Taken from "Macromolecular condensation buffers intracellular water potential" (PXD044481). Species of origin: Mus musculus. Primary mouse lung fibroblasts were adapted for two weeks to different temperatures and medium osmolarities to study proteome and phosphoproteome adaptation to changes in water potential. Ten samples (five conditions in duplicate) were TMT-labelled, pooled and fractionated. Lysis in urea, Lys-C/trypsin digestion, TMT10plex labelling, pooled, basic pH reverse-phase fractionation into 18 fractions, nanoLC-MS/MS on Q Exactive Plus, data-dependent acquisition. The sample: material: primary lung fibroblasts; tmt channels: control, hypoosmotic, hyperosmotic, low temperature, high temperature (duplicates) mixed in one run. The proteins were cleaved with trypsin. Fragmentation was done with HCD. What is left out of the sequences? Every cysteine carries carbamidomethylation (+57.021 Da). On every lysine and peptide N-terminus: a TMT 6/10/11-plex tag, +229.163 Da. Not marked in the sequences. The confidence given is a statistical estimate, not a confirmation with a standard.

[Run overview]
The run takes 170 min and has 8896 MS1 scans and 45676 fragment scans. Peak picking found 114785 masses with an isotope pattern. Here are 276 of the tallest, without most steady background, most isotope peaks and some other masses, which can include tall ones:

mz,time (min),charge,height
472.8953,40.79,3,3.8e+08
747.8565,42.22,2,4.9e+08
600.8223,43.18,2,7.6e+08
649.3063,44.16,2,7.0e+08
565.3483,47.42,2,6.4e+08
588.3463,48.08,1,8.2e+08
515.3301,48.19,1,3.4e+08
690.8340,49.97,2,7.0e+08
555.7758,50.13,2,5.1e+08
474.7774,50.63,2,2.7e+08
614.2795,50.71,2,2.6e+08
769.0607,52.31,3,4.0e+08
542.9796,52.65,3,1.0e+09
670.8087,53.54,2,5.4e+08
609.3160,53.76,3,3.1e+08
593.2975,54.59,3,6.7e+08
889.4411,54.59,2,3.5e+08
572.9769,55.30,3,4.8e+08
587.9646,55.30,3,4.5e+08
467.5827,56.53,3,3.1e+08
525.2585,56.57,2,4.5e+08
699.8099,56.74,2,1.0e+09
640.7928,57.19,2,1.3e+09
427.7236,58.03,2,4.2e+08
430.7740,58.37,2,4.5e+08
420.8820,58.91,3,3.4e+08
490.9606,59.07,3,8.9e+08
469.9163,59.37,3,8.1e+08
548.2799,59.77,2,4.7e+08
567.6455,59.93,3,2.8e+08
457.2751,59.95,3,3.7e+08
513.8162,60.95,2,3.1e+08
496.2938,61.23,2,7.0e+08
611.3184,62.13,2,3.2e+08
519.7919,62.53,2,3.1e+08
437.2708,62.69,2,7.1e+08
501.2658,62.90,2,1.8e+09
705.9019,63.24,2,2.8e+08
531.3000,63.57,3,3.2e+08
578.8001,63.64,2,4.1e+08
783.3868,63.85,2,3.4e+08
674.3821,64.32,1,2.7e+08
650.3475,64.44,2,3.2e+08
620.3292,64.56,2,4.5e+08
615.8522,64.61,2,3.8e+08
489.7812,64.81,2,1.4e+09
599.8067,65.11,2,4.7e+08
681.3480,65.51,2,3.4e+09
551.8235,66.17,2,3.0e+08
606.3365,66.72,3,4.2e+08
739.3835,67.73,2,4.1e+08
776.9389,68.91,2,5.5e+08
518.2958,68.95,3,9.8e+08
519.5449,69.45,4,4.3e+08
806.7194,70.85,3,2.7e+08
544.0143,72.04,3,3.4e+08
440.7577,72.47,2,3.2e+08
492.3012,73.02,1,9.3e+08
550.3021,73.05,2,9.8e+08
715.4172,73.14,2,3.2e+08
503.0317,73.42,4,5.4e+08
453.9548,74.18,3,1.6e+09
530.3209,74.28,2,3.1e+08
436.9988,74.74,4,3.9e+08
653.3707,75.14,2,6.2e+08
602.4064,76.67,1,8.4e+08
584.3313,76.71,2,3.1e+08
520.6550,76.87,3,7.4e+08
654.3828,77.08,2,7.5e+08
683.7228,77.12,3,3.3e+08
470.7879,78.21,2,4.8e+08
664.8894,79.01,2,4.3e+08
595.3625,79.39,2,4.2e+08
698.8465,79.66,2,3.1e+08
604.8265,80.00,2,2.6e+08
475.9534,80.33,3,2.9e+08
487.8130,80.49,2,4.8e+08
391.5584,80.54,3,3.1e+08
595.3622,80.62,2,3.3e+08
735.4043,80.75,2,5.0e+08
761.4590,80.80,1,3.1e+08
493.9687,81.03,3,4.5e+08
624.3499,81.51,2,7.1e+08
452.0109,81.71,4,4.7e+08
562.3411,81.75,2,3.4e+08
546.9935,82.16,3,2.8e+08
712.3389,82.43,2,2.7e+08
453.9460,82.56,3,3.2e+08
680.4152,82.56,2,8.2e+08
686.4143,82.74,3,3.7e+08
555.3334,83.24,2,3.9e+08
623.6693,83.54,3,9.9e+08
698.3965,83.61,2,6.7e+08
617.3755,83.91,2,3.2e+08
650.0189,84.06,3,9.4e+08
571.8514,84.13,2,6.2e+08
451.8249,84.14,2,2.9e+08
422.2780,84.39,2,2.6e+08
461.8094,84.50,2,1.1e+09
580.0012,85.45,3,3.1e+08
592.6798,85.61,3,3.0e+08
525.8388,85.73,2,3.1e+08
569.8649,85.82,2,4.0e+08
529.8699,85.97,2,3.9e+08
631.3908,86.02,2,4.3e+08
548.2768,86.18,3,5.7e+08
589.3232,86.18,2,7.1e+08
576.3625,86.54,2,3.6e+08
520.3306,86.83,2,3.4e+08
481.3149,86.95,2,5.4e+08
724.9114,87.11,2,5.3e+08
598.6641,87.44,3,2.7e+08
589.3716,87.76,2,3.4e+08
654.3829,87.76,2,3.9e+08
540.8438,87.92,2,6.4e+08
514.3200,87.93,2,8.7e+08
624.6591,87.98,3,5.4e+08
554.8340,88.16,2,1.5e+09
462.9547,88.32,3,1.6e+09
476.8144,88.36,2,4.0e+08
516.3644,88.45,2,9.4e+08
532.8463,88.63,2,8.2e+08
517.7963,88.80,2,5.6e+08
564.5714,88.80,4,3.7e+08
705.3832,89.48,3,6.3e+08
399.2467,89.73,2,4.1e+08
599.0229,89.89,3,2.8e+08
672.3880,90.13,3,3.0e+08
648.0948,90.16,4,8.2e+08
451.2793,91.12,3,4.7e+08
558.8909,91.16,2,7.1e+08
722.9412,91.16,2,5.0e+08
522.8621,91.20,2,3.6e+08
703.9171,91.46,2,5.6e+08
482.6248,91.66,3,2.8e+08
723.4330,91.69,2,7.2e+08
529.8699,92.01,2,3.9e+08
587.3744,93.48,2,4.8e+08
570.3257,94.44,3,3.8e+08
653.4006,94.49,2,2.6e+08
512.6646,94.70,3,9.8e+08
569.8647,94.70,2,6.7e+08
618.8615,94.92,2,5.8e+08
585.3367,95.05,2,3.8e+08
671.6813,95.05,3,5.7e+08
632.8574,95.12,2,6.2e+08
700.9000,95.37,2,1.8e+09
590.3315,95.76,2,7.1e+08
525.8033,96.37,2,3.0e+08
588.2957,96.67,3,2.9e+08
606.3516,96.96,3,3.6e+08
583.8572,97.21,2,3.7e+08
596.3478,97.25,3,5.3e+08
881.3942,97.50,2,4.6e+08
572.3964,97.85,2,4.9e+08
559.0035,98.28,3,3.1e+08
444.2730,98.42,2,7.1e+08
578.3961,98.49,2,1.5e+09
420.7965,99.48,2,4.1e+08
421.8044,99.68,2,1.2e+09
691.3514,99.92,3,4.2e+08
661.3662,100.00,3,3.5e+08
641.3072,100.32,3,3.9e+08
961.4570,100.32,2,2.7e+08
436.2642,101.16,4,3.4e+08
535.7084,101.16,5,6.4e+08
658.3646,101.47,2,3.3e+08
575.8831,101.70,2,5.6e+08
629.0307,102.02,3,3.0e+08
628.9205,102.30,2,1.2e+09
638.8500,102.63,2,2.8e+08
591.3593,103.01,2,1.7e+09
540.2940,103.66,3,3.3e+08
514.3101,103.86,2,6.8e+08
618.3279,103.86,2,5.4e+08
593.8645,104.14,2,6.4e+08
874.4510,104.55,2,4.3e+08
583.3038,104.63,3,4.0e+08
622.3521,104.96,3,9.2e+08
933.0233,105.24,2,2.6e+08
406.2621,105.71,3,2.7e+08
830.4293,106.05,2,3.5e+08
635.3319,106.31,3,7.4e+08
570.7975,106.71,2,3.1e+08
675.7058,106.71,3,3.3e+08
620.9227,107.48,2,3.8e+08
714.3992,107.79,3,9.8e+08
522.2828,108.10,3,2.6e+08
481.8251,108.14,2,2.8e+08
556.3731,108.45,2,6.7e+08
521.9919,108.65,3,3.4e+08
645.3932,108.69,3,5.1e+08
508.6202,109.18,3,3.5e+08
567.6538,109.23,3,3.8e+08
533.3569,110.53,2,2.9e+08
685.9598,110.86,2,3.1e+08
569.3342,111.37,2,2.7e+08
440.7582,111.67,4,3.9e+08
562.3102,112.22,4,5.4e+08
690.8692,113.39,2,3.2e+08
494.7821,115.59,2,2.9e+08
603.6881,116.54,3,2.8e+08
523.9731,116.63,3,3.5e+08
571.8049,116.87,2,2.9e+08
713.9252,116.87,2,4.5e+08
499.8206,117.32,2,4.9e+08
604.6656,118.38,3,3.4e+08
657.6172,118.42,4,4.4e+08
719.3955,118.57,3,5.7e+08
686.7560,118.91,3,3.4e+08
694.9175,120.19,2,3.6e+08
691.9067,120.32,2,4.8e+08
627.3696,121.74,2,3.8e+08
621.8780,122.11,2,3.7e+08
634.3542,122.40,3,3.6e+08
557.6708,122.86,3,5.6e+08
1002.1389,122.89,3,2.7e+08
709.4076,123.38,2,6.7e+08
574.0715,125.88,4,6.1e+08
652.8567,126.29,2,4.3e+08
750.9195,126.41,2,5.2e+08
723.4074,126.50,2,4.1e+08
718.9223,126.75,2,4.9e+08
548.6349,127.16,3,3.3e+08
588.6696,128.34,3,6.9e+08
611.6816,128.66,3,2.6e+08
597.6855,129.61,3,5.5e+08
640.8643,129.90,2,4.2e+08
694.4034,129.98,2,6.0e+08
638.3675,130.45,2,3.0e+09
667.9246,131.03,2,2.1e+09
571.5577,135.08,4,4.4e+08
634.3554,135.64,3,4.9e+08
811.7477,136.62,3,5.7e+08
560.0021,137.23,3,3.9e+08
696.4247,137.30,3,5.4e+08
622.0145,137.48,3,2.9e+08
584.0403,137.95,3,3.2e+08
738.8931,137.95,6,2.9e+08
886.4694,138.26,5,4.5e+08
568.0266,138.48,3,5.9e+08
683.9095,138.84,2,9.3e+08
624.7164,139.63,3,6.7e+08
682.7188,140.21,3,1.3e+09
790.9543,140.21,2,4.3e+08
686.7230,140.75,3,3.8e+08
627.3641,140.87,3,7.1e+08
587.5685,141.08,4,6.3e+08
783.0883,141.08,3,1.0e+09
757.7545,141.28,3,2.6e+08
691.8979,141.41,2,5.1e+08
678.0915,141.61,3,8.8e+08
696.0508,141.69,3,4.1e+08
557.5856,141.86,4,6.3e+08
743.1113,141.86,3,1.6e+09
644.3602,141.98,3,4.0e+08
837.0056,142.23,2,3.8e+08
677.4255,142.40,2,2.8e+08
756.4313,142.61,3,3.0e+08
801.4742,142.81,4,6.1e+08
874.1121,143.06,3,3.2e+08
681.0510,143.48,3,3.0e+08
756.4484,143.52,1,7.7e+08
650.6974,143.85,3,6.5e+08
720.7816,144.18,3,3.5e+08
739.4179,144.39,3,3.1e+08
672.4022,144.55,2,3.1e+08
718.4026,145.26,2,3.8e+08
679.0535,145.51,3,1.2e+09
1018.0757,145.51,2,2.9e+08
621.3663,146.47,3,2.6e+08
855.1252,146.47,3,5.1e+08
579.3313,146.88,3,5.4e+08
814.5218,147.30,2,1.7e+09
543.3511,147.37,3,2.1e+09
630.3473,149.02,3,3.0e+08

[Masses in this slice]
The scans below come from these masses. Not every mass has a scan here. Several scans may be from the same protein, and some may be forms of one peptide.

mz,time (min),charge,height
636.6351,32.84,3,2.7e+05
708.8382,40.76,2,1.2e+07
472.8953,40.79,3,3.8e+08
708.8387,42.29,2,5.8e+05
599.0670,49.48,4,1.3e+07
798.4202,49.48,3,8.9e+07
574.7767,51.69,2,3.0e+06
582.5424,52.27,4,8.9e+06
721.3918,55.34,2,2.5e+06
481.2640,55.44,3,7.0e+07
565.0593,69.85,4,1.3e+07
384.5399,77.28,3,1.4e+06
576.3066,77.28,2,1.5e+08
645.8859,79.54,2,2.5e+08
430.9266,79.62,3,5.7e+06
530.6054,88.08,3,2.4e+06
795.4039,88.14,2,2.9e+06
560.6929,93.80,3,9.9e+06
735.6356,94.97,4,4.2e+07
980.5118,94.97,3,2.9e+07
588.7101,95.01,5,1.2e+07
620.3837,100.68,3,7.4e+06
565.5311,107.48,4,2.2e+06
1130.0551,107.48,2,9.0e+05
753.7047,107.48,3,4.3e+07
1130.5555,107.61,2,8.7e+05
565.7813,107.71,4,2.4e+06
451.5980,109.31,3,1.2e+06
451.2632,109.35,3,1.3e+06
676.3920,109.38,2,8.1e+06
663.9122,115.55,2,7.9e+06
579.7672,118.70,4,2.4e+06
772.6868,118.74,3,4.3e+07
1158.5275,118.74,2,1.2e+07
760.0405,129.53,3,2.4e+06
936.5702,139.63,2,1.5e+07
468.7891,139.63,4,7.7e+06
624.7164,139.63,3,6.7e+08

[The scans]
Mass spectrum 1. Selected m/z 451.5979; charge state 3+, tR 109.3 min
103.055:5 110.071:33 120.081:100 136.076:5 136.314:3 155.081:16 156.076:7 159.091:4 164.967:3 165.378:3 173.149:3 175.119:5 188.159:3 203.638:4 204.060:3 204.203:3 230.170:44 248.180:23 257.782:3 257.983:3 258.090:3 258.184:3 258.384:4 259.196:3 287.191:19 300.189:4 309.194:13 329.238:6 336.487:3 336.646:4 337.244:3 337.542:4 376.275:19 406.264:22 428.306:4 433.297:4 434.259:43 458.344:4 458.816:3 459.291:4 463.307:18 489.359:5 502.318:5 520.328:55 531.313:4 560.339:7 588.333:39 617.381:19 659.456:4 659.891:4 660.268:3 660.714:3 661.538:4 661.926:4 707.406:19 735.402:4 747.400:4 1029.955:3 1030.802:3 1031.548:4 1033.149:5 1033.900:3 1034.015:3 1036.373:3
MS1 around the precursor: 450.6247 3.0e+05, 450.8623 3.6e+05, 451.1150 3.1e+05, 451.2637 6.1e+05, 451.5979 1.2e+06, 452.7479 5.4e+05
Fragment annotation:
immonium F 120.081
internal PG 155.081
cleaved tag 230.170
a1 259.196
b1 287.191
y4-H2O++ 300.189
y4++ 309.194
y1 376.275
a2 406.264
b2 434.259
y2 463.307
y3-H2O 502.318
y3 520.328
b3 531.313
a4 560.339
b4 588.333
y4 617.381
a5 707.406
b5 735.402
Matches:
1) GFPGFPGSK as its M+1 isotope 0.99

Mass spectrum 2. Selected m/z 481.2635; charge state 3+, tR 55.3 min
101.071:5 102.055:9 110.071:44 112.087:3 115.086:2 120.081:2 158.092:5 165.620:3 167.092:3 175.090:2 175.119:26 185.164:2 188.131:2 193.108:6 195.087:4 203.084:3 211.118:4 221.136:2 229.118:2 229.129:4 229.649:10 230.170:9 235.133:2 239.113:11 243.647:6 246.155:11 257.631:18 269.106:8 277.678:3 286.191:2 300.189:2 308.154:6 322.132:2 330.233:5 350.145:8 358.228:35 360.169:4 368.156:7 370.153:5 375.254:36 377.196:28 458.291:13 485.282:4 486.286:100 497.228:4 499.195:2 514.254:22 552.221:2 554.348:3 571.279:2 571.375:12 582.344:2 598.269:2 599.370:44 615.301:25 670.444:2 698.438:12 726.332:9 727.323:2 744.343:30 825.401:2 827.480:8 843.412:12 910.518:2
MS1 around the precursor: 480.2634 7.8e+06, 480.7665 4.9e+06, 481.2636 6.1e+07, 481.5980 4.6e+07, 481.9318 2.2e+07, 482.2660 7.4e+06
Fragment annotation:
immonium Q 101.071
immonium E 102.055
immonium H 110.071
immonium R-NH3 112.087
y1-NH3 158.092
internal MA-CO 175.090
y1 175.119
internal MA 203.084
internal TH-CO 211.118
internal VE 229.118
y2-NH3 229.129
cleaved tag 230.170
internal TH 239.113
y2 246.155
y4++ 257.631
internal HM 269.106
y5++ 308.154
a1 330.233
internal ETH-H2O 350.145
b1 358.228
y3-NH3 360.169
internal ETH 368.156
internal THM 370.153
y3 377.196
a2 458.291
b2 486.286
y4-NH3 497.228
internal ETHM 499.195
y4 514.254
a3 571.375
b3-NH3 582.344
y5-NH3 598.269
b3 599.370
y5 615.301
a4 670.444
b4 698.438
y6-H2O 726.332
y6-NH3 727.323
y6 744.343
y7-H2O 825.401
b5 827.480
y7 843.412
b6-H2O 910.518
Matches:
1) QQLVETHMAR 0.99

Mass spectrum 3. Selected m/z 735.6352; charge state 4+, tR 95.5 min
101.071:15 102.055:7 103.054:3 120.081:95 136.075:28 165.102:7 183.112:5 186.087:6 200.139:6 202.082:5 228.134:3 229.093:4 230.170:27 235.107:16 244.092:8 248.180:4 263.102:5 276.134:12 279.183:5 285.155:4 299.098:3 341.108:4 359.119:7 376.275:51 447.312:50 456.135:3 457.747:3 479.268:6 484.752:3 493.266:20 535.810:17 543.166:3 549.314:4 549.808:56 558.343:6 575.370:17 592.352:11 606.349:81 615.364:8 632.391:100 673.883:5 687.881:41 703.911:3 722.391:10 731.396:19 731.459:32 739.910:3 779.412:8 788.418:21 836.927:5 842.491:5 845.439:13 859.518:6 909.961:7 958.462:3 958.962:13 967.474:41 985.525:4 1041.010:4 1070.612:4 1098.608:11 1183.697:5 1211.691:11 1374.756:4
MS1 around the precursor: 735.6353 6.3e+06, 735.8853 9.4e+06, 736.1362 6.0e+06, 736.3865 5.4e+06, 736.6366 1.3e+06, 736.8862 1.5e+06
Fragment annotation:
immonium Q 101.071
immonium E 102.055
immonium F 120.081
immonium Y 136.075
internal NA 186.087
internal QV-CO 200.139
internal SN 202.082
internal QV 228.134
internal NN 229.093
cleaved tag 230.170
internal DF-CO 235.107
internal EN 244.092
internal DF 263.102
internal FQ 276.134
internal QVG 285.155
internal NED-H2O 341.108
internal NED 359.119
y1 376.275
y2 447.312
b6++ 457.747
b7-NH3++ 484.752
b7++ 493.266
b8++ 549.808
y3-NH3 558.343
y3 575.370
b9++ 606.349
y4-NH3 615.364
y4 632.391
b10++ 687.881
b11-H2O++ 722.391
b11++ 731.396
y5 731.459
b12-H2O++ 779.412
b12++ 788.418
b13-NH3++ 836.927
y6-NH3 842.491
b13++ 845.439
y6 859.518
b14++ 909.961
b15-H2O++ 958.462
b15-NH3++ 958.962
b15++ 967.474
b7 985.525
b16++ 1041.010
a8 1070.612
b8 1098.608
a9 1183.697
b9 1211.691
b10 1374.756
Matches:
1) TSRPENAIIYSNNEDFQVGQAK 0.99

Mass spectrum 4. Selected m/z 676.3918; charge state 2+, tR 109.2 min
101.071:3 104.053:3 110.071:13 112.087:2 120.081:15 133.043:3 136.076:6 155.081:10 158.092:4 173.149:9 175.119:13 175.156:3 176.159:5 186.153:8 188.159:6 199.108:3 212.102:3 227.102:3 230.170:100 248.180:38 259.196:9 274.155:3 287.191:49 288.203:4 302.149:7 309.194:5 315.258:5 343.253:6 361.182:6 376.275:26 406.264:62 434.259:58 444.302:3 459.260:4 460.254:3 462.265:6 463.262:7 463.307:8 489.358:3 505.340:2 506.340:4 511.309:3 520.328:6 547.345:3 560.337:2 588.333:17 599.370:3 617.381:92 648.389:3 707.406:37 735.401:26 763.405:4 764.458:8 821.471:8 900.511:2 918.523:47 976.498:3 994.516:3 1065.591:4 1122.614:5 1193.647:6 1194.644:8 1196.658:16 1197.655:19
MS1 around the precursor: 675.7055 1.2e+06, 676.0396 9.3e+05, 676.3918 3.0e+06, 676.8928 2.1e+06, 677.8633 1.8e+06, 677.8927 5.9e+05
Fragment annotation:
immonium F 120.081
internal PG 155.081
cleaved tag 230.170
a1 259.196
b1 287.191
internal FPG 302.149
y4++ 309.194
y1 376.275
a2 406.264
b2 434.259
y2 463.307
y3 520.328
a4 560.337
b4 588.333
y4-H2O 599.370
y4 617.381
a5 707.406
b5 735.401
y6 821.471
y7-H2O 900.511
y7 918.523
b8 976.498
y8 1065.591
Matches:
1) GFPGFPGSK 0.99

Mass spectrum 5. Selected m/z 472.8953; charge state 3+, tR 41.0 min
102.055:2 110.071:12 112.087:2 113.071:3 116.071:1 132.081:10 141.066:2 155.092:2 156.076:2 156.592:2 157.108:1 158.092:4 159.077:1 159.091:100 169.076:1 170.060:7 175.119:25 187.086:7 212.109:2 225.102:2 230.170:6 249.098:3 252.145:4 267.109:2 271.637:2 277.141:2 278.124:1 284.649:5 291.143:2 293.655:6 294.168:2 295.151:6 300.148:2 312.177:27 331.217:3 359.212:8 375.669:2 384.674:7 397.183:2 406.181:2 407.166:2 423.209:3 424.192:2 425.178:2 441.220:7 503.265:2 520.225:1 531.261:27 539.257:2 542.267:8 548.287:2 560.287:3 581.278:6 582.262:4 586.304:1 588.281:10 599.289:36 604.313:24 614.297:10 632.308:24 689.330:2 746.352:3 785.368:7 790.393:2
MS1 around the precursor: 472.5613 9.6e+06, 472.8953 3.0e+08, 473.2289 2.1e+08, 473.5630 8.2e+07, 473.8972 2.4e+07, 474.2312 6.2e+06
Fragment annotation:
immonium E 102.055
immonium H 110.071
immonium R-NH3 112.087
internal GT-H2O 141.066
y2++ 156.592
y1-H2O 157.108
y1-NH3 158.092
internal GT 159.077
immonium W 159.091
y1 175.119
y3-H2O++ 212.109
cleaved tag 230.170
internal EH-H2O 249.098
internal EH 267.109
y4++ 271.637
y5-H2O++ 291.143
y2-H2O 294.168
y2-NH3 295.151
y5++ 300.148
y2 312.177
a1 331.217
b1 359.212
y6-NH3++ 384.674
y3-H2O 423.209
y3-NH3 424.192
internal GTEH 425.178
y3 441.220
a3 503.265
b3 531.261
y4 542.267
y5-H2O 581.278
y5-NH3 582.262
y5 599.289
a4 604.313
b4-H2O 614.297
b4 632.308
y6 785.368
Matches:
1) EDGTWGTEHR 0.99

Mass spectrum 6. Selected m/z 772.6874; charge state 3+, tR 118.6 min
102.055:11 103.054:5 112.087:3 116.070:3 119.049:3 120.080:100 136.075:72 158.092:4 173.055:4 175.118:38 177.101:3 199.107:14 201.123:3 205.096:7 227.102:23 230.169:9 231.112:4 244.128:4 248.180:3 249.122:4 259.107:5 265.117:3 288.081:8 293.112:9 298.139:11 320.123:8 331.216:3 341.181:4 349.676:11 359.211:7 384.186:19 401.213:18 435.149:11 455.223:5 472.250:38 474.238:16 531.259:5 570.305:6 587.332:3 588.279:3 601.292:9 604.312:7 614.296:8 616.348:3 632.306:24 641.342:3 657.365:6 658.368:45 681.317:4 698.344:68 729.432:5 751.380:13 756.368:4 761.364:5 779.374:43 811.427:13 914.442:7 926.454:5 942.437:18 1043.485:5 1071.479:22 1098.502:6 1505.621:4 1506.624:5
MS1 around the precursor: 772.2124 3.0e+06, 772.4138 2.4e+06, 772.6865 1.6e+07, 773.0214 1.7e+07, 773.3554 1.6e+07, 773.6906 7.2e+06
Fragment annotation:
immonium E 102.055
immonium R-NH3 112.087
immonium F 120.080
immonium Y 136.075
y1-NH3 158.092
internal DG 173.055
y1 175.118
internal FG-CO 177.101
internal PE-CO 199.107
internal FG 205.096
internal PE 227.102
cleaved tag 230.169
internal TF-H2O 231.112
internal TF 249.122
internal YE-CO 265.117
internal GDD 288.081
internal YE 293.112
internal PEA 298.139
internal FGD 320.123
a1 331.216
y6++ 349.676
b1 359.211
y3-NH3 384.186
y3 401.213
internal FGDD 435.149
y4-NH3 455.223
y4 472.250
b2 474.238
b3 531.259
y5 601.292
a4 604.312
b4-H2O 614.296
b4 632.306
y6-NH3 681.317
y6 698.344
a5 751.380
b5-H2O 761.364
b5 779.374
y7 811.427
a6 914.442
y8 926.454
b6 942.437
a7 1043.485
b7 1071.479
y10 1098.502
b11 1505.621
b11 iso1 1506.624
Matches:
1) EDGTFYEFGDDIPEAPER 0.99

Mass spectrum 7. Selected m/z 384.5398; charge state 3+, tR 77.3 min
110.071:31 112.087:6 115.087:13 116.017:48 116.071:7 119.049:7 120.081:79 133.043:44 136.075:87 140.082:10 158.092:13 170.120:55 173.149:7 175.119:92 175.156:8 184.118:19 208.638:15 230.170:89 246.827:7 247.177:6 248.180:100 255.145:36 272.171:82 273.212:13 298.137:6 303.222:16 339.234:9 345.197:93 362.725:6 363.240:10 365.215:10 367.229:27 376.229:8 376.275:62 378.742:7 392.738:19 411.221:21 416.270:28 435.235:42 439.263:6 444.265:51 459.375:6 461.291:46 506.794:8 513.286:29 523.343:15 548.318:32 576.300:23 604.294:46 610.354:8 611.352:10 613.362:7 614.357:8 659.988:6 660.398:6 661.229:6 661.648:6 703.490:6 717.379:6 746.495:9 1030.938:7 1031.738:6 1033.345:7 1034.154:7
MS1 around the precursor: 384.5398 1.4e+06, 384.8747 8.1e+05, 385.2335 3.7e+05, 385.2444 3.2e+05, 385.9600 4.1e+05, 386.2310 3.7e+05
Fragment annotation:
immonium R-NH3 112.087
immonium C(cam) 133.043
immonium Y 136.075
y1-NH3 158.092
y1 175.119
cleaved tag 230.170
y2-NH3 255.145
y2 272.171
b1 345.197
a2 416.270
y3 435.235
b2 444.265
y4 548.318
a3 576.300
b3 604.294
b4 717.379
Matches:
1) DVCLYPR 0.99

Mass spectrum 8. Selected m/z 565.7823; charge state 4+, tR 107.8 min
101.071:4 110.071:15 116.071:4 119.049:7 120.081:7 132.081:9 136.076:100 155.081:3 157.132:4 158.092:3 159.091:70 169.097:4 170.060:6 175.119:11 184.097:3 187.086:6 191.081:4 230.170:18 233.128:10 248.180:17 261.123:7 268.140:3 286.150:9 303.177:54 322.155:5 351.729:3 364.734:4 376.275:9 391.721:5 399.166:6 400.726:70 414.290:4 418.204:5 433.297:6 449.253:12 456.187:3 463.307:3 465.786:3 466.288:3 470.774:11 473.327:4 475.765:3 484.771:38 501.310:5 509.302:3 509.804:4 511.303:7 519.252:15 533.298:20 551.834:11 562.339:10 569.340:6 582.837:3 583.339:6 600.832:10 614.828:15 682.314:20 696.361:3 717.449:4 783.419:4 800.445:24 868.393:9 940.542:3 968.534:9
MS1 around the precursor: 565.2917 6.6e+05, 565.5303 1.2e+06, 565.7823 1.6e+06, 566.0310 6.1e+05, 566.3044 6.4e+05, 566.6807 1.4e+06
Fragment annotation:
immonium Q 101.071
immonium Y 136.076
y1-NH3 158.092
immonium W 159.091
internal PA 169.097
y1 175.119
cleaved tag 230.170
internal PY-CO 233.128
internal PY 261.123
y2-NH3 286.150
y2 303.177
b5-H2O++ 391.721
b5++ 400.726
y3 418.204
b6++ 449.253
b7-H2O++ 475.765
b7++ 484.771
y4 519.252
b8++ 533.298
b9++ 614.828
y5 682.314
b10++ 696.361
b5-NH3 783.419
b5 800.445
y6 868.393
a7 940.542
b7 968.534
Matches:
1) REGIDPAPYYWYTDQR as its M+1 isotope 0.99

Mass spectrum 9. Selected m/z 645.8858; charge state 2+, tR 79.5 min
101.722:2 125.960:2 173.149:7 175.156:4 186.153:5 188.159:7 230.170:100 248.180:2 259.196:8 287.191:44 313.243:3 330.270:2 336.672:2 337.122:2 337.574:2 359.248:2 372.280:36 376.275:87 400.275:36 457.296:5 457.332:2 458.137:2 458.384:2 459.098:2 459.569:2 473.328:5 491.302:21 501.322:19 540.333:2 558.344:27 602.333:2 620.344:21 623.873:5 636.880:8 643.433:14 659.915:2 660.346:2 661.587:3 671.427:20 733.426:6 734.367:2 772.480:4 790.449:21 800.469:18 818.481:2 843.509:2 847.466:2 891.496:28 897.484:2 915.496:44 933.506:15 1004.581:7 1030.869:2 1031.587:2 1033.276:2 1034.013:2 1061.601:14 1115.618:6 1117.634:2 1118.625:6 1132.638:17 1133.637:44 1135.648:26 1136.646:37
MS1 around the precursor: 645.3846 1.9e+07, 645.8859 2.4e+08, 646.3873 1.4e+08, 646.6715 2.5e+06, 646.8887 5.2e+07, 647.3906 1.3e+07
Fragment annotation:
cleaved tag 230.170
a1 259.196
b1 287.191
y1-NH3 359.248
a2 372.280
y1 376.275
b2 400.275
a3 473.328
y2 491.302
b3 501.322
b4-H2O 540.333
b4 558.344
y3-H2O 602.333
y3 620.344
precursor-H2O++ 636.880
a5 643.433
b5 671.427
y4 733.426
a6 772.480
y5 790.449
b6 800.469
y6 891.496
b7-H2O 897.484
b7 915.496
y7 1004.581
Matches:
1) GITGIEDK 0.99

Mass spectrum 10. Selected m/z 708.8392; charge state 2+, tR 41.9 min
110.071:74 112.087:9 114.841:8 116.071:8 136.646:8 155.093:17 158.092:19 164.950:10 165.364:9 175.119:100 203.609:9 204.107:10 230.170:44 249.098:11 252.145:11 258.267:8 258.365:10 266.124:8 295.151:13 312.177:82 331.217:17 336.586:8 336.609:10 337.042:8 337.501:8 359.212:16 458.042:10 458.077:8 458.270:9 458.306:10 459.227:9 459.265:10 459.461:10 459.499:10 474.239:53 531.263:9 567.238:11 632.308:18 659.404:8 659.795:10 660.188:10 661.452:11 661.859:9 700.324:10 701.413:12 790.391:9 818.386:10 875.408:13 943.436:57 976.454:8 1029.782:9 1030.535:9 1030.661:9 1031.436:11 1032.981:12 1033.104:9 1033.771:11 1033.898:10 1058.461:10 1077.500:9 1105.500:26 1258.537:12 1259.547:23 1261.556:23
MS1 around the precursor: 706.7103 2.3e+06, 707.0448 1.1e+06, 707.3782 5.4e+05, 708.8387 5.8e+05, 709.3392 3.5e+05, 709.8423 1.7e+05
The same neutral mass as scan 5, at another charge. Shared peaks include that scan's b1, b3, b4, y1 and y2.
Fragment annotation:
immonium H 110.071
immonium R-NH3 112.087
y1-NH3 158.092
y1 175.119
cleaved tag 230.170
y2-NH3 295.151
y2 312.177
a1 331.217
b1 359.212
b2 474.239
b3 531.263
b4 632.308
precursor-NH3++ 700.324
a5 790.391
b5 818.386
b6 875.408
y8 943.436
b7 976.454
y9 1058.461
a8 1077.500
b8 1105.500
Matches:
1) EDGTWGTEHR 0.99

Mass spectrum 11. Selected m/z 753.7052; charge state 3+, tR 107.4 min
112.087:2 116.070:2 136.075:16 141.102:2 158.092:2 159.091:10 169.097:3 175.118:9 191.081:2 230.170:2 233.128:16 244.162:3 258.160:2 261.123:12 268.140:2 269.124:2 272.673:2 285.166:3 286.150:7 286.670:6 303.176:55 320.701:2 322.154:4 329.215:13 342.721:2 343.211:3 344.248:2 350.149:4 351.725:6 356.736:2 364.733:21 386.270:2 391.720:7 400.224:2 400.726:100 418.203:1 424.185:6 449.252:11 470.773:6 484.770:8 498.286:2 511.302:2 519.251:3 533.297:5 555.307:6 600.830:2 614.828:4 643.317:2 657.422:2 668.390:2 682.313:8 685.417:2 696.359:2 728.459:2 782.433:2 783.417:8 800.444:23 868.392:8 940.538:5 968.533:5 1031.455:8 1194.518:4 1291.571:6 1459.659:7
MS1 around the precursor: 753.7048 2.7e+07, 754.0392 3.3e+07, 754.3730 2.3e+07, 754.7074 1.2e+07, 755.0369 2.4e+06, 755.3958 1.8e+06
Fragment annotation:
immonium R-NH3 112.087
immonium Y 136.075
internal PA-CO 141.102
y1-NH3 158.092
immonium W 159.091
internal PA 169.097
y1 175.118
cleaved tag 230.170
internal PY-CO 233.128
b2++ 258.160
internal PY 261.123
y2-H2O 285.166
y2-NH3 286.150
b3++ 286.670
y2 303.176
internal YW-CO 322.154
b4++ 343.211
internal YW 350.149
b1 386.270
b5-H2O++ 391.720
b5++ 400.726
y3 418.203
internal PYY 424.185
b6++ 449.252
b7++ 484.770
b2-NH3 498.286
y4 519.251
b8++ 533.297
b3-NH3 555.307
b9++ 614.828
a4 657.422
b4-NH3 668.390
y5 682.313
b4 685.417
b10++ 696.359
b5-H2O 782.433
b5-NH3 783.417
b5 800.444
y6 868.392
a7 940.538
b7 968.533
y7 1031.455
y8 1194.518
y9 1291.571
y11 1459.659
Matches:
1) REGIDPAPYYWYTDQR 0.99

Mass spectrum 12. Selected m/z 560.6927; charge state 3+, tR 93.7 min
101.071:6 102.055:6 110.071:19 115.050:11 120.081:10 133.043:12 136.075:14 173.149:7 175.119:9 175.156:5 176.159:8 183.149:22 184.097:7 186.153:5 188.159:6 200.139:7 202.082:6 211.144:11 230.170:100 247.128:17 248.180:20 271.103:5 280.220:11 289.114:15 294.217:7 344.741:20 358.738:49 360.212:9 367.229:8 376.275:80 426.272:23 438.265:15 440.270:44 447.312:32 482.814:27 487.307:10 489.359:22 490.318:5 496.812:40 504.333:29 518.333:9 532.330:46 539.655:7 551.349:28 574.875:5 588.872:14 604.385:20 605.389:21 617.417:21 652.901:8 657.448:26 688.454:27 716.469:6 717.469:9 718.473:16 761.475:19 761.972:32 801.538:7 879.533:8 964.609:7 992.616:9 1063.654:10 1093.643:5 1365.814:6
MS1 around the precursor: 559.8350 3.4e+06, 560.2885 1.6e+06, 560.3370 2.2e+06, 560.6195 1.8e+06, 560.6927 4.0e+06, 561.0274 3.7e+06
Fragment annotation:
immonium Q 101.071
immonium E 102.055
immonium Y 136.075
cleaved tag 230.170
b1++ 294.217
b2++ 358.738
y1 376.275
internal LALQ 426.272
b3++ 440.270
y2-NH3 487.307
b4++ 496.812
y2 504.333
b5++ 532.330
b6++ 588.872
y3 617.417
b7++ 652.901
y4 688.454
b2 716.469
y5 801.538
b3 879.533
y6 964.609
b4 992.616
b5 1063.654
y7 1093.643
Matches:
1) KEYLALQK 0.99

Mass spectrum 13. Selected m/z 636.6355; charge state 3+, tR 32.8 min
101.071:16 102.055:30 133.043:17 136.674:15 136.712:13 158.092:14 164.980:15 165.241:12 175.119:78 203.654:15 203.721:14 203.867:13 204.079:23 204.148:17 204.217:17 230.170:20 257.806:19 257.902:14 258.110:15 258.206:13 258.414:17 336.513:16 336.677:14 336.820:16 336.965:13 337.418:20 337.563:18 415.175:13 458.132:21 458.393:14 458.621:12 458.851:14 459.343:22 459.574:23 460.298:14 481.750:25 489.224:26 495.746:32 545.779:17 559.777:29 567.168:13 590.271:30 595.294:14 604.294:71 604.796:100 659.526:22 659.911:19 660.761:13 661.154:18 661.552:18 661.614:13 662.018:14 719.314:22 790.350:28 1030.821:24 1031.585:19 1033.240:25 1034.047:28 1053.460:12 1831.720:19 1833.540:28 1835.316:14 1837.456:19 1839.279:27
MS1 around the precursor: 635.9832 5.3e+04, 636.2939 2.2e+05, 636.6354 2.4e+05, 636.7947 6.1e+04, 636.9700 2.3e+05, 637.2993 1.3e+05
Fragment annotation:
immonium Q 101.071
immonium E 102.055
immonium C(cam) 133.043
y1-NH3 158.092
y1 175.119
cleaved tag 230.170
y3-NH3 415.175
y4 489.224
b6++ 495.746
b7++ 559.777
y5 590.271
b8++ 595.294
y6 719.314
y7 790.350
Matches:
1) REVCSEQAETGPCR 0.90

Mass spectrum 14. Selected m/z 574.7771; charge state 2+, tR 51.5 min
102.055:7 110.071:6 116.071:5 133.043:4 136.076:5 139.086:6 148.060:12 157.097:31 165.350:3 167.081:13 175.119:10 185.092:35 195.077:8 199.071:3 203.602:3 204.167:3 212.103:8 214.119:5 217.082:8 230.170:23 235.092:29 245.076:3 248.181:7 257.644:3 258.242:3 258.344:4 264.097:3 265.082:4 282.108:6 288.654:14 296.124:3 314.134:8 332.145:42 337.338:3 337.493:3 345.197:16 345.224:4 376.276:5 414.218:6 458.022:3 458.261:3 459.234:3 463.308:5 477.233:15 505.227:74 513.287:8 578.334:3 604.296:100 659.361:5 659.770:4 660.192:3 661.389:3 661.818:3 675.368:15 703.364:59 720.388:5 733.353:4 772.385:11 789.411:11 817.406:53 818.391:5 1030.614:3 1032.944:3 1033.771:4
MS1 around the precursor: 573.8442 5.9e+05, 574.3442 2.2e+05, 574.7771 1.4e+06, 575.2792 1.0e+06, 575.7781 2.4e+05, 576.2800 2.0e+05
Fragment annotation:
immonium E 102.055
immonium C(cam) 133.043
y1 148.060
internal PS-CO 157.097
internal PS-H2O 167.081
internal PS 185.092
internal NP 212.103
internal VN 214.119
y2-H2O 217.082
cleaved tag 230.170
y2 235.092
y3-H2O 314.134
y3 332.145
b1 345.197
a2 477.233
b2 505.227
b3 604.296
a4 675.368
b4 703.364
a5 789.411
b5 817.406
Matches:
1) DCVVNPSE 0.99

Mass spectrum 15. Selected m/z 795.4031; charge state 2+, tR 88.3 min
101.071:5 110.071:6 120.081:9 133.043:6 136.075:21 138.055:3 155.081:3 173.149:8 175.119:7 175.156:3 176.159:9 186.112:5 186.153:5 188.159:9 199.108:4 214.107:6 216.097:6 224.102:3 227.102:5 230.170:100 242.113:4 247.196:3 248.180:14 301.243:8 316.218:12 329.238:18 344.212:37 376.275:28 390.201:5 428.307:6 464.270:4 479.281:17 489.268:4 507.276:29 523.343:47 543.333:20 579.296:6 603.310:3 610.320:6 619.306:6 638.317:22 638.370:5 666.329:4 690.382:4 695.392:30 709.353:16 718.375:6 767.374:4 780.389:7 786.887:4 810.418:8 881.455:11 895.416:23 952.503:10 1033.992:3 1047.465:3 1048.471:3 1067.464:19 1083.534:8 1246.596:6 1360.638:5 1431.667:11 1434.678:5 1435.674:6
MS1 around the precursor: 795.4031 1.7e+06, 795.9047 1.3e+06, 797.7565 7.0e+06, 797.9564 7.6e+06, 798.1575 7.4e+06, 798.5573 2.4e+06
Fragment annotation:
immonium F 120.081
immonium Y 136.075
cleaved tag 230.170
a1 316.218
b1 344.212
y1 376.275
a2 479.281
b2-H2O 489.268
b2 507.276
y2 523.343
a3 610.320
b3 638.317
y3 638.370
y4 695.392
b4 709.353
b5 780.389
precursor-NH3++ 786.887
y5 810.418
y6 881.455
b6 895.416
b8 1067.464
y8 1083.534
y9 1246.596
Matches:
1) NYMAADGDFK 0.99

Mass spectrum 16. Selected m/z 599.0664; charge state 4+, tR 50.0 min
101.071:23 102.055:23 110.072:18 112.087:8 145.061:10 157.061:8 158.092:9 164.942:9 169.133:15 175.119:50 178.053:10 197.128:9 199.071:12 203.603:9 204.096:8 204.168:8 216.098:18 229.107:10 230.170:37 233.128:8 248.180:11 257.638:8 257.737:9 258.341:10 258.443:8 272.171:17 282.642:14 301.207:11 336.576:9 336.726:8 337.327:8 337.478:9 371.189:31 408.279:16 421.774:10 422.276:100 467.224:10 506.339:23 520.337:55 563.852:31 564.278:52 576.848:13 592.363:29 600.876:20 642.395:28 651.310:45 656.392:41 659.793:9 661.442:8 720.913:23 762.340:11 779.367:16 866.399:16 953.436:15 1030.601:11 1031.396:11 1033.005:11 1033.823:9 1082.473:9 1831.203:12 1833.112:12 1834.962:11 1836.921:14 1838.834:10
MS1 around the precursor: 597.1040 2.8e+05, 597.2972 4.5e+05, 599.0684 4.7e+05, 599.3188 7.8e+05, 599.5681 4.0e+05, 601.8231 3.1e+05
Fragment annotation:
immonium Q 101.071
immonium E 102.055
immonium R-NH3 112.087
internal SG 145.061
y1-NH3 158.092
internal PV-CO 169.133
y1 175.119
internal PV 197.128
internal SQ 216.098
cleaved tag 230.170
y4++ 282.642
b1 301.207
b4++ 422.276
y3 467.224
b6++ 520.337
b7++ 563.852
y4 564.278
b8++ 592.363
y5 651.310
b9++ 656.392
b10++ 720.913
y6-NH3 762.340
y6 779.367
y7 866.399
y8 953.436
y9 1082.473
Matches:
1) AQGKPVSGQESSQSPYER 0.99

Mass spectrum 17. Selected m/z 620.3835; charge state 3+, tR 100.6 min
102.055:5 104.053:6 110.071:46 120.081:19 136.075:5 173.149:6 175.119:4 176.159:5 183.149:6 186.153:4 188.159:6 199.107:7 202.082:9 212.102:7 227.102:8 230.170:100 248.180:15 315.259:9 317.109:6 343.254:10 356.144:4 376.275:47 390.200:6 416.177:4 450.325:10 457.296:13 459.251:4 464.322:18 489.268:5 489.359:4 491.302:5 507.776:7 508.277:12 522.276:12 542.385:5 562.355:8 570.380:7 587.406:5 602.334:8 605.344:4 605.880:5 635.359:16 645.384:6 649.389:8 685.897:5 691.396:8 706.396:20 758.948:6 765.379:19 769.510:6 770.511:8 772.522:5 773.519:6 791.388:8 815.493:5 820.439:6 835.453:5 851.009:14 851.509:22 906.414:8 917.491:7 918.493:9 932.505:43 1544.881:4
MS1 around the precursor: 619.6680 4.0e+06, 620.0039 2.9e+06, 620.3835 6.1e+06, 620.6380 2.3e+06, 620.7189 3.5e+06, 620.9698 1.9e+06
Fragment annotation:
immonium E 102.055
cleaved tag 230.170
a1 315.259
b1 343.254
y1 376.275
b2 457.296
b4++ 464.322
y2 489.359
a3 542.385
b3 570.380
b7++ 605.880
y7++ 645.384
y3 649.389
b8++ 685.897
y9++ 758.948
y5 835.453
y6 932.505
Matches:
1) LNLKPGECLK 0.99

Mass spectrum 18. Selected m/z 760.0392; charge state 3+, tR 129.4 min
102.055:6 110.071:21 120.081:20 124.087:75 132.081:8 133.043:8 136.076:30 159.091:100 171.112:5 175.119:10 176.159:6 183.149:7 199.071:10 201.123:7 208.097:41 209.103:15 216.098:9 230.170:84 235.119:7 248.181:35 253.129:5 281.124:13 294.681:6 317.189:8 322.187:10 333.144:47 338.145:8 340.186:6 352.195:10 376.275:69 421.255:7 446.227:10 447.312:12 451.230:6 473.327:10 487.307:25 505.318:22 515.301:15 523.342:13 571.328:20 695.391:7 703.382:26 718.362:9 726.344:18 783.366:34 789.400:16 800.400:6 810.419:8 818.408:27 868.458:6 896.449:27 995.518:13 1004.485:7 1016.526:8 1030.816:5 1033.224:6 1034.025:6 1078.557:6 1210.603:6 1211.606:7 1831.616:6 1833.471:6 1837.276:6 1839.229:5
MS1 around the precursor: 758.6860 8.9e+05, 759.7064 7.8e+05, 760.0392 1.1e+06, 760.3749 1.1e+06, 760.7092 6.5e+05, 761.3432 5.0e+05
Against scan 15, the neutral mass is about 688.30 Da heavier. The peaks in common include scan 15's y1, y2, y4 and y5.
Fragment annotation:
immonium E 102.055
immonium F 120.081
immonium Y 136.076
cleaved tag 230.170
y1 376.275
y2 523.342
y4 695.391
b4 718.362
b5 789.400
y5 810.419
b7 1016.526
Matches:
1) LN[Deamidated]MEAINYM[Oxidation]AADGDFK 0.70

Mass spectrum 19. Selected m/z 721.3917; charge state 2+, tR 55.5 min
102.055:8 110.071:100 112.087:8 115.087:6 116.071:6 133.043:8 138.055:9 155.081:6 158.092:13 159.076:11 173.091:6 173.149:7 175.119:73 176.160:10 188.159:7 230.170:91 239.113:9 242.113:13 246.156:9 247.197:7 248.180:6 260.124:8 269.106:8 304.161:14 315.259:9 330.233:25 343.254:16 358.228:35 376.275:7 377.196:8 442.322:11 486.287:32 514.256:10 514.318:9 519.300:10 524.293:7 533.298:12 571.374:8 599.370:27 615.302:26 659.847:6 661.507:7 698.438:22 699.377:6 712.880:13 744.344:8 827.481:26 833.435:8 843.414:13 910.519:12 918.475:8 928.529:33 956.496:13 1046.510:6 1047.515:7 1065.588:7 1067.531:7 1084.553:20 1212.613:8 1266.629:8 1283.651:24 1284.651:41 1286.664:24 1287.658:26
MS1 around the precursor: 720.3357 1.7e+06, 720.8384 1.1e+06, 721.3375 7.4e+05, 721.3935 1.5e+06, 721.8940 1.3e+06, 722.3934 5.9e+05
Same neutral mass as scan 2, in a different charge state and at about the same time. Shared peaks include that scan's b5, y1, y2, y3, y4, y5, y6 and y7.
Fragment annotation:
immonium E 102.055
immonium H 110.071
immonium R-NH3 112.087
y1-NH3 158.092
y1 175.119
cleaved tag 230.170
internal TH 239.113
y2 246.156
internal HM 269.106
a1 330.233
b1 358.228
y3 377.196
b2 486.287
y4 514.256
b7-H2O++ 524.293
b7++ 533.298
a3 571.374
b3 599.370
y5 615.302
b4 698.438
precursor-NH3++ 712.880
y6 744.344
b5 827.481
y7 843.414
b6-H2O 910.519
b6 928.529
y8 956.496
b7 1065.588
y9-NH3 1067.531
y9 1084.553
Matches:
1) QQLVETHMAR 0.99

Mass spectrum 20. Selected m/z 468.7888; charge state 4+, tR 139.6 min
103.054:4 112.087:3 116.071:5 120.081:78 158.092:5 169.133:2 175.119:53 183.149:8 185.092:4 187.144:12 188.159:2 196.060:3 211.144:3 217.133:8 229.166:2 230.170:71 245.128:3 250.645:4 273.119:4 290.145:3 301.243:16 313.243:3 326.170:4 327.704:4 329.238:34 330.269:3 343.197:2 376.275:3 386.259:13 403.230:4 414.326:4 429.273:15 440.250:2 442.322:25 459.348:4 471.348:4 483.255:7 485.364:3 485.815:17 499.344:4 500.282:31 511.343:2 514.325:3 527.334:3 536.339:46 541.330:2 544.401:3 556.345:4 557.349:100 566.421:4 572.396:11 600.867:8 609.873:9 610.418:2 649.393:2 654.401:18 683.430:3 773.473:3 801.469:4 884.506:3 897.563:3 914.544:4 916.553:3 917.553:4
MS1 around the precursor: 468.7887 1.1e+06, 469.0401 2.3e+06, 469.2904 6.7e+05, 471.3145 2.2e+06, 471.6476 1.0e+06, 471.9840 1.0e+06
Fragment annotation:
immonium R-NH3 112.087
immonium F 120.081
y1-NH3 158.092
y1 175.119
internal PL-CO 183.149
internal PL 211.144
internal PF-CO 217.133
cleaved tag 230.170
internal PF 245.128
y4++ 250.645
y2-NH3 273.119
y2 290.145
a1 301.243
internal LDP 326.170
b1 329.238
y3 403.230
a2 414.326
y5++ 429.273
b2 442.322
internal IK 471.348
y4-NH3 483.255
y6++ 485.815
y4 500.282
y7-H2O++ 527.334
y7++ 536.339
b3 557.349
internal TIK 572.396
y8-H2O++ 600.867
y8++ 609.873
y9-H2O++ 649.393
b4 654.401
internal KPLD 683.430
a5 773.473
b5 801.469
b6-H2O 884.506
Matches:
1) VLDPFTIKPLDR 0.99

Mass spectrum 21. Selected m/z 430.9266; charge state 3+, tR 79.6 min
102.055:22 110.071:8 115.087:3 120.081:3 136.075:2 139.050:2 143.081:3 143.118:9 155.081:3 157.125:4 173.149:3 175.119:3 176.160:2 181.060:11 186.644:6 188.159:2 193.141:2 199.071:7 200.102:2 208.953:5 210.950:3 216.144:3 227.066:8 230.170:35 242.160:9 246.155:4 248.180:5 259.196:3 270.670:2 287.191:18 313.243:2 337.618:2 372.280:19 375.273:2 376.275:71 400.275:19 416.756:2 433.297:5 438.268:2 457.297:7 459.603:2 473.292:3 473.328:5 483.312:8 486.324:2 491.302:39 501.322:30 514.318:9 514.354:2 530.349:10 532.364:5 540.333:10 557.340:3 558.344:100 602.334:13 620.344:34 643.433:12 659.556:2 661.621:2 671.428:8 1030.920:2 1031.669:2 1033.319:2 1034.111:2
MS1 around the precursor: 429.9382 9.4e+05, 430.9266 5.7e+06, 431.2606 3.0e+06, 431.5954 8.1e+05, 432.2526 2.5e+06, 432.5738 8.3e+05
Same neutral mass as scan 9, at another charge and at about the same time. Shared peaks include scan 9's b1, b2, b3, b4, b5, y1, y2 and y3.
Fragment annotation:
immonium E 102.055
cleaved tag 230.170
y2++ 246.155
a1 259.196
b1 287.191
a2 372.280
y1 376.275
b2 400.275
y2-H2O 473.292
a3 473.328
b3-H2O 483.312
y2 491.302
b3 501.322
a4 530.349
b4-H2O 540.333
b4 558.344
y3-H2O 602.334
y3 620.344
a5 643.433
b5 671.428
Matches:
1) GITGIEDK 0.99

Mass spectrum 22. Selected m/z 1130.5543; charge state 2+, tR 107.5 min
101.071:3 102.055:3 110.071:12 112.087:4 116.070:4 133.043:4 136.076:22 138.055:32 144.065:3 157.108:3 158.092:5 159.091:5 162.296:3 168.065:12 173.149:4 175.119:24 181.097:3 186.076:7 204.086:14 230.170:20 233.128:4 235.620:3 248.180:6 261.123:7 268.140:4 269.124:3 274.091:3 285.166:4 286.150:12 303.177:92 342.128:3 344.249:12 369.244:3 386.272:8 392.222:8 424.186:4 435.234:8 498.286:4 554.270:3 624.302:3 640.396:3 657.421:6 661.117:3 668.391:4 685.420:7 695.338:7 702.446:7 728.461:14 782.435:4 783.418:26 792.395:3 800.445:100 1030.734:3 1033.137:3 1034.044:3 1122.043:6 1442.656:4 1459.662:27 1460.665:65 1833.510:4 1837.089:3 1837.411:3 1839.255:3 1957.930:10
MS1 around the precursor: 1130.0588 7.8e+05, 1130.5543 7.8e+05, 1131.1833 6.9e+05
Fragment annotation:
immonium Q 101.071
immonium E 102.055
immonium R-NH3 112.087
immonium Y 136.076
y1-H2O 157.108
y1-NH3 158.092
immonium W 159.091
y1 175.119
cleaved tag 230.170
internal PY-CO 233.128
internal PY 261.123
y2-H2O 285.166
y2-NH3 286.150
y2 303.177
b1 386.272
internal PYY 424.186
b2-NH3 498.286
a4 657.421
b4-NH3 668.391
b4 685.420
b5-H2O 782.435
b5-NH3 783.418
b5 800.445
y11 1459.662
y11 iso1 1460.665
Matches:
1) REGIDPAPYYWYTDQR as its M+1 isotope 0.90

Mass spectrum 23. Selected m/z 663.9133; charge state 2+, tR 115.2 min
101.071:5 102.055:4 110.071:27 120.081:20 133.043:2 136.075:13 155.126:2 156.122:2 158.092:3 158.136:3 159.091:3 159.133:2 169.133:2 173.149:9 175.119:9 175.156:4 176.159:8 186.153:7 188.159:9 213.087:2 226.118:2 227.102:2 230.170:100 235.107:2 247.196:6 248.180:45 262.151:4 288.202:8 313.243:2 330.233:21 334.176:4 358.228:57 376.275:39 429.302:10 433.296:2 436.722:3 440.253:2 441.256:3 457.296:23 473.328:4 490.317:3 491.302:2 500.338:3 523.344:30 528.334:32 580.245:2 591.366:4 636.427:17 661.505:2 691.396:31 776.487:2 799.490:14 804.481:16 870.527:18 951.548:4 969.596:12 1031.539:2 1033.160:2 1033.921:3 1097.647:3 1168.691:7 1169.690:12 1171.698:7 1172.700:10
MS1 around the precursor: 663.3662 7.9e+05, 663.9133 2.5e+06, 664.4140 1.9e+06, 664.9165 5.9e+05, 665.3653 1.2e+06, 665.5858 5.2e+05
Fragment annotation:
immonium Q 101.071
immonium F 120.081
immonium Y 136.075
cleaved tag 230.170
internal AY 235.107
a1 330.233
internal VAY 334.176
b1 358.228
y1 376.275
a2 429.302
b2 457.296
a3 500.338
y2 523.344
b3 528.334
y3 636.427
b4 691.396
a5 776.487
y4 799.490
b5 804.481
y5 870.527
b6 951.548
y6 969.596
Matches:
1) QVAYIFK 0.99

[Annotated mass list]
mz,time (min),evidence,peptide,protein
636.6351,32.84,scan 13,REVCSEQAETGPCR,App
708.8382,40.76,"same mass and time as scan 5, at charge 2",EDGTWGTEHR,Lgals1
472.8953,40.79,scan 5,EDGTWGTEHR,Lgals1
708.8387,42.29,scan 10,EDGTWGTEHR,Lgals1
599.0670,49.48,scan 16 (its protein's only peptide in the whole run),AQGKPVSGQESSQSPYER,Sec31a (rests on one peptide)
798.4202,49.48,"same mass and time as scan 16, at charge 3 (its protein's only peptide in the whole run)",AQGKPVSGQESSQSPYER,Sec31a (rests on one peptide)
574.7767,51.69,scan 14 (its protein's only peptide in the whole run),DCVVNPSE,Thnsl2 (rests on one peptide)
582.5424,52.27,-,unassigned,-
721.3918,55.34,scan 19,QQLVETHMAR,App
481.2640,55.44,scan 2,QQLVETHMAR,App
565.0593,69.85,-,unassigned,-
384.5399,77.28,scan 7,DVCLYPR,Nars1
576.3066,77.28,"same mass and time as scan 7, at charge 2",DVCLYPR,Nars1
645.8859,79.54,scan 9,GITGIEDK,Tkt
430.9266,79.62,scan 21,GITGIEDK,Tkt
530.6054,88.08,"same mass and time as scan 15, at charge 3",NYMAADGDFK,Lgals1
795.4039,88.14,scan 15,NYMAADGDFK,Lgals1
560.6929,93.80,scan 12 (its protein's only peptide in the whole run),KEYLALQK,Larp7 (rests on one peptide)
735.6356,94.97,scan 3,TSRPENAIIYSNNEDFQVGQAK,Tkt
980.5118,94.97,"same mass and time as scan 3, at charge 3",TSRPENAIIYSNNEDFQVGQAK,Tkt
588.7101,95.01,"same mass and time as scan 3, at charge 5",TSRPENAIIYSNNEDFQVGQAK,Tkt
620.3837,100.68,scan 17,LNLKPGECLK,Lgals1
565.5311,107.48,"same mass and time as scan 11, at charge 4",REGIDPAPYYWYTDQR,Nars1
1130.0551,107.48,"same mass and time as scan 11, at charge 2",REGIDPAPYYWYTDQR,Nars1
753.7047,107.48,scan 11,REGIDPAPYYWYTDQR,Nars1
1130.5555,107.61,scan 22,REGIDPAPYYWYTDQR as its M+1 isotope,Nars1
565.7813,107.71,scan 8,REGIDPAPYYWYTDQR as its M+1 isotope,Nars1
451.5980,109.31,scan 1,GFPGFPGSK as its M+1 isotope,Col4a1
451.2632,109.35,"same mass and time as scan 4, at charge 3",GFPGFPGSK,Col4a1
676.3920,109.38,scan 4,GFPGFPGSK,Col4a1
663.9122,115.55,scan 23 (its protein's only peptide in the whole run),QVAYIFK,Cap2 (rests on one peptide)
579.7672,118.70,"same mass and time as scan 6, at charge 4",EDGTFYEFGDDIPEAPER,Nars1
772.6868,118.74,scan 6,EDGTFYEFGDDIPEAPER,Nars1
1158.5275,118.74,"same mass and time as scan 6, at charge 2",EDGTFYEFGDDIPEAPER,Nars1
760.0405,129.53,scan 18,LN[Deamidated]MEAINYM[Oxidation]AADGDFK (uncertain),"Lgals1, if the peptide is right"
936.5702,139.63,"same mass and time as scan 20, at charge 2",VLDPFTIKPLDR,Tkt
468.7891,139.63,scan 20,VLDPFTIKPLDR,Tkt
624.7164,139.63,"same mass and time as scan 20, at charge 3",VLDPFTIKPLDR,Tkt

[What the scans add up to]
- Scans 2, 13 and 19: 2 peptides of Amyloid-beta precursor protein (App, P12023). These scans cover residues 288-301 and 451-460 of its 770 residues.
- Scans 3, 9, 20 and 21: 3 peptides of Transketolase (Tkt, P40142). These scans cover residues 247-254, 472-493 and 531-542 of its 623 residues.
- Scans 5, 10, 15 and 17: 3 peptides of Galectin-1 (Lgals1, P16045). These scans cover residues 10-19, 65-74 and 119-128 of its 135 residues. Scan 18 may belong here too.
- Scans 6, 7, 8, 11 and 22: 3 peptides of Asparagine--tRNA ligase, cytoplasmic (Nars1, Q8BP47). These scans cover residues 419-436, 502-517 and 546-552 of its 559 residues.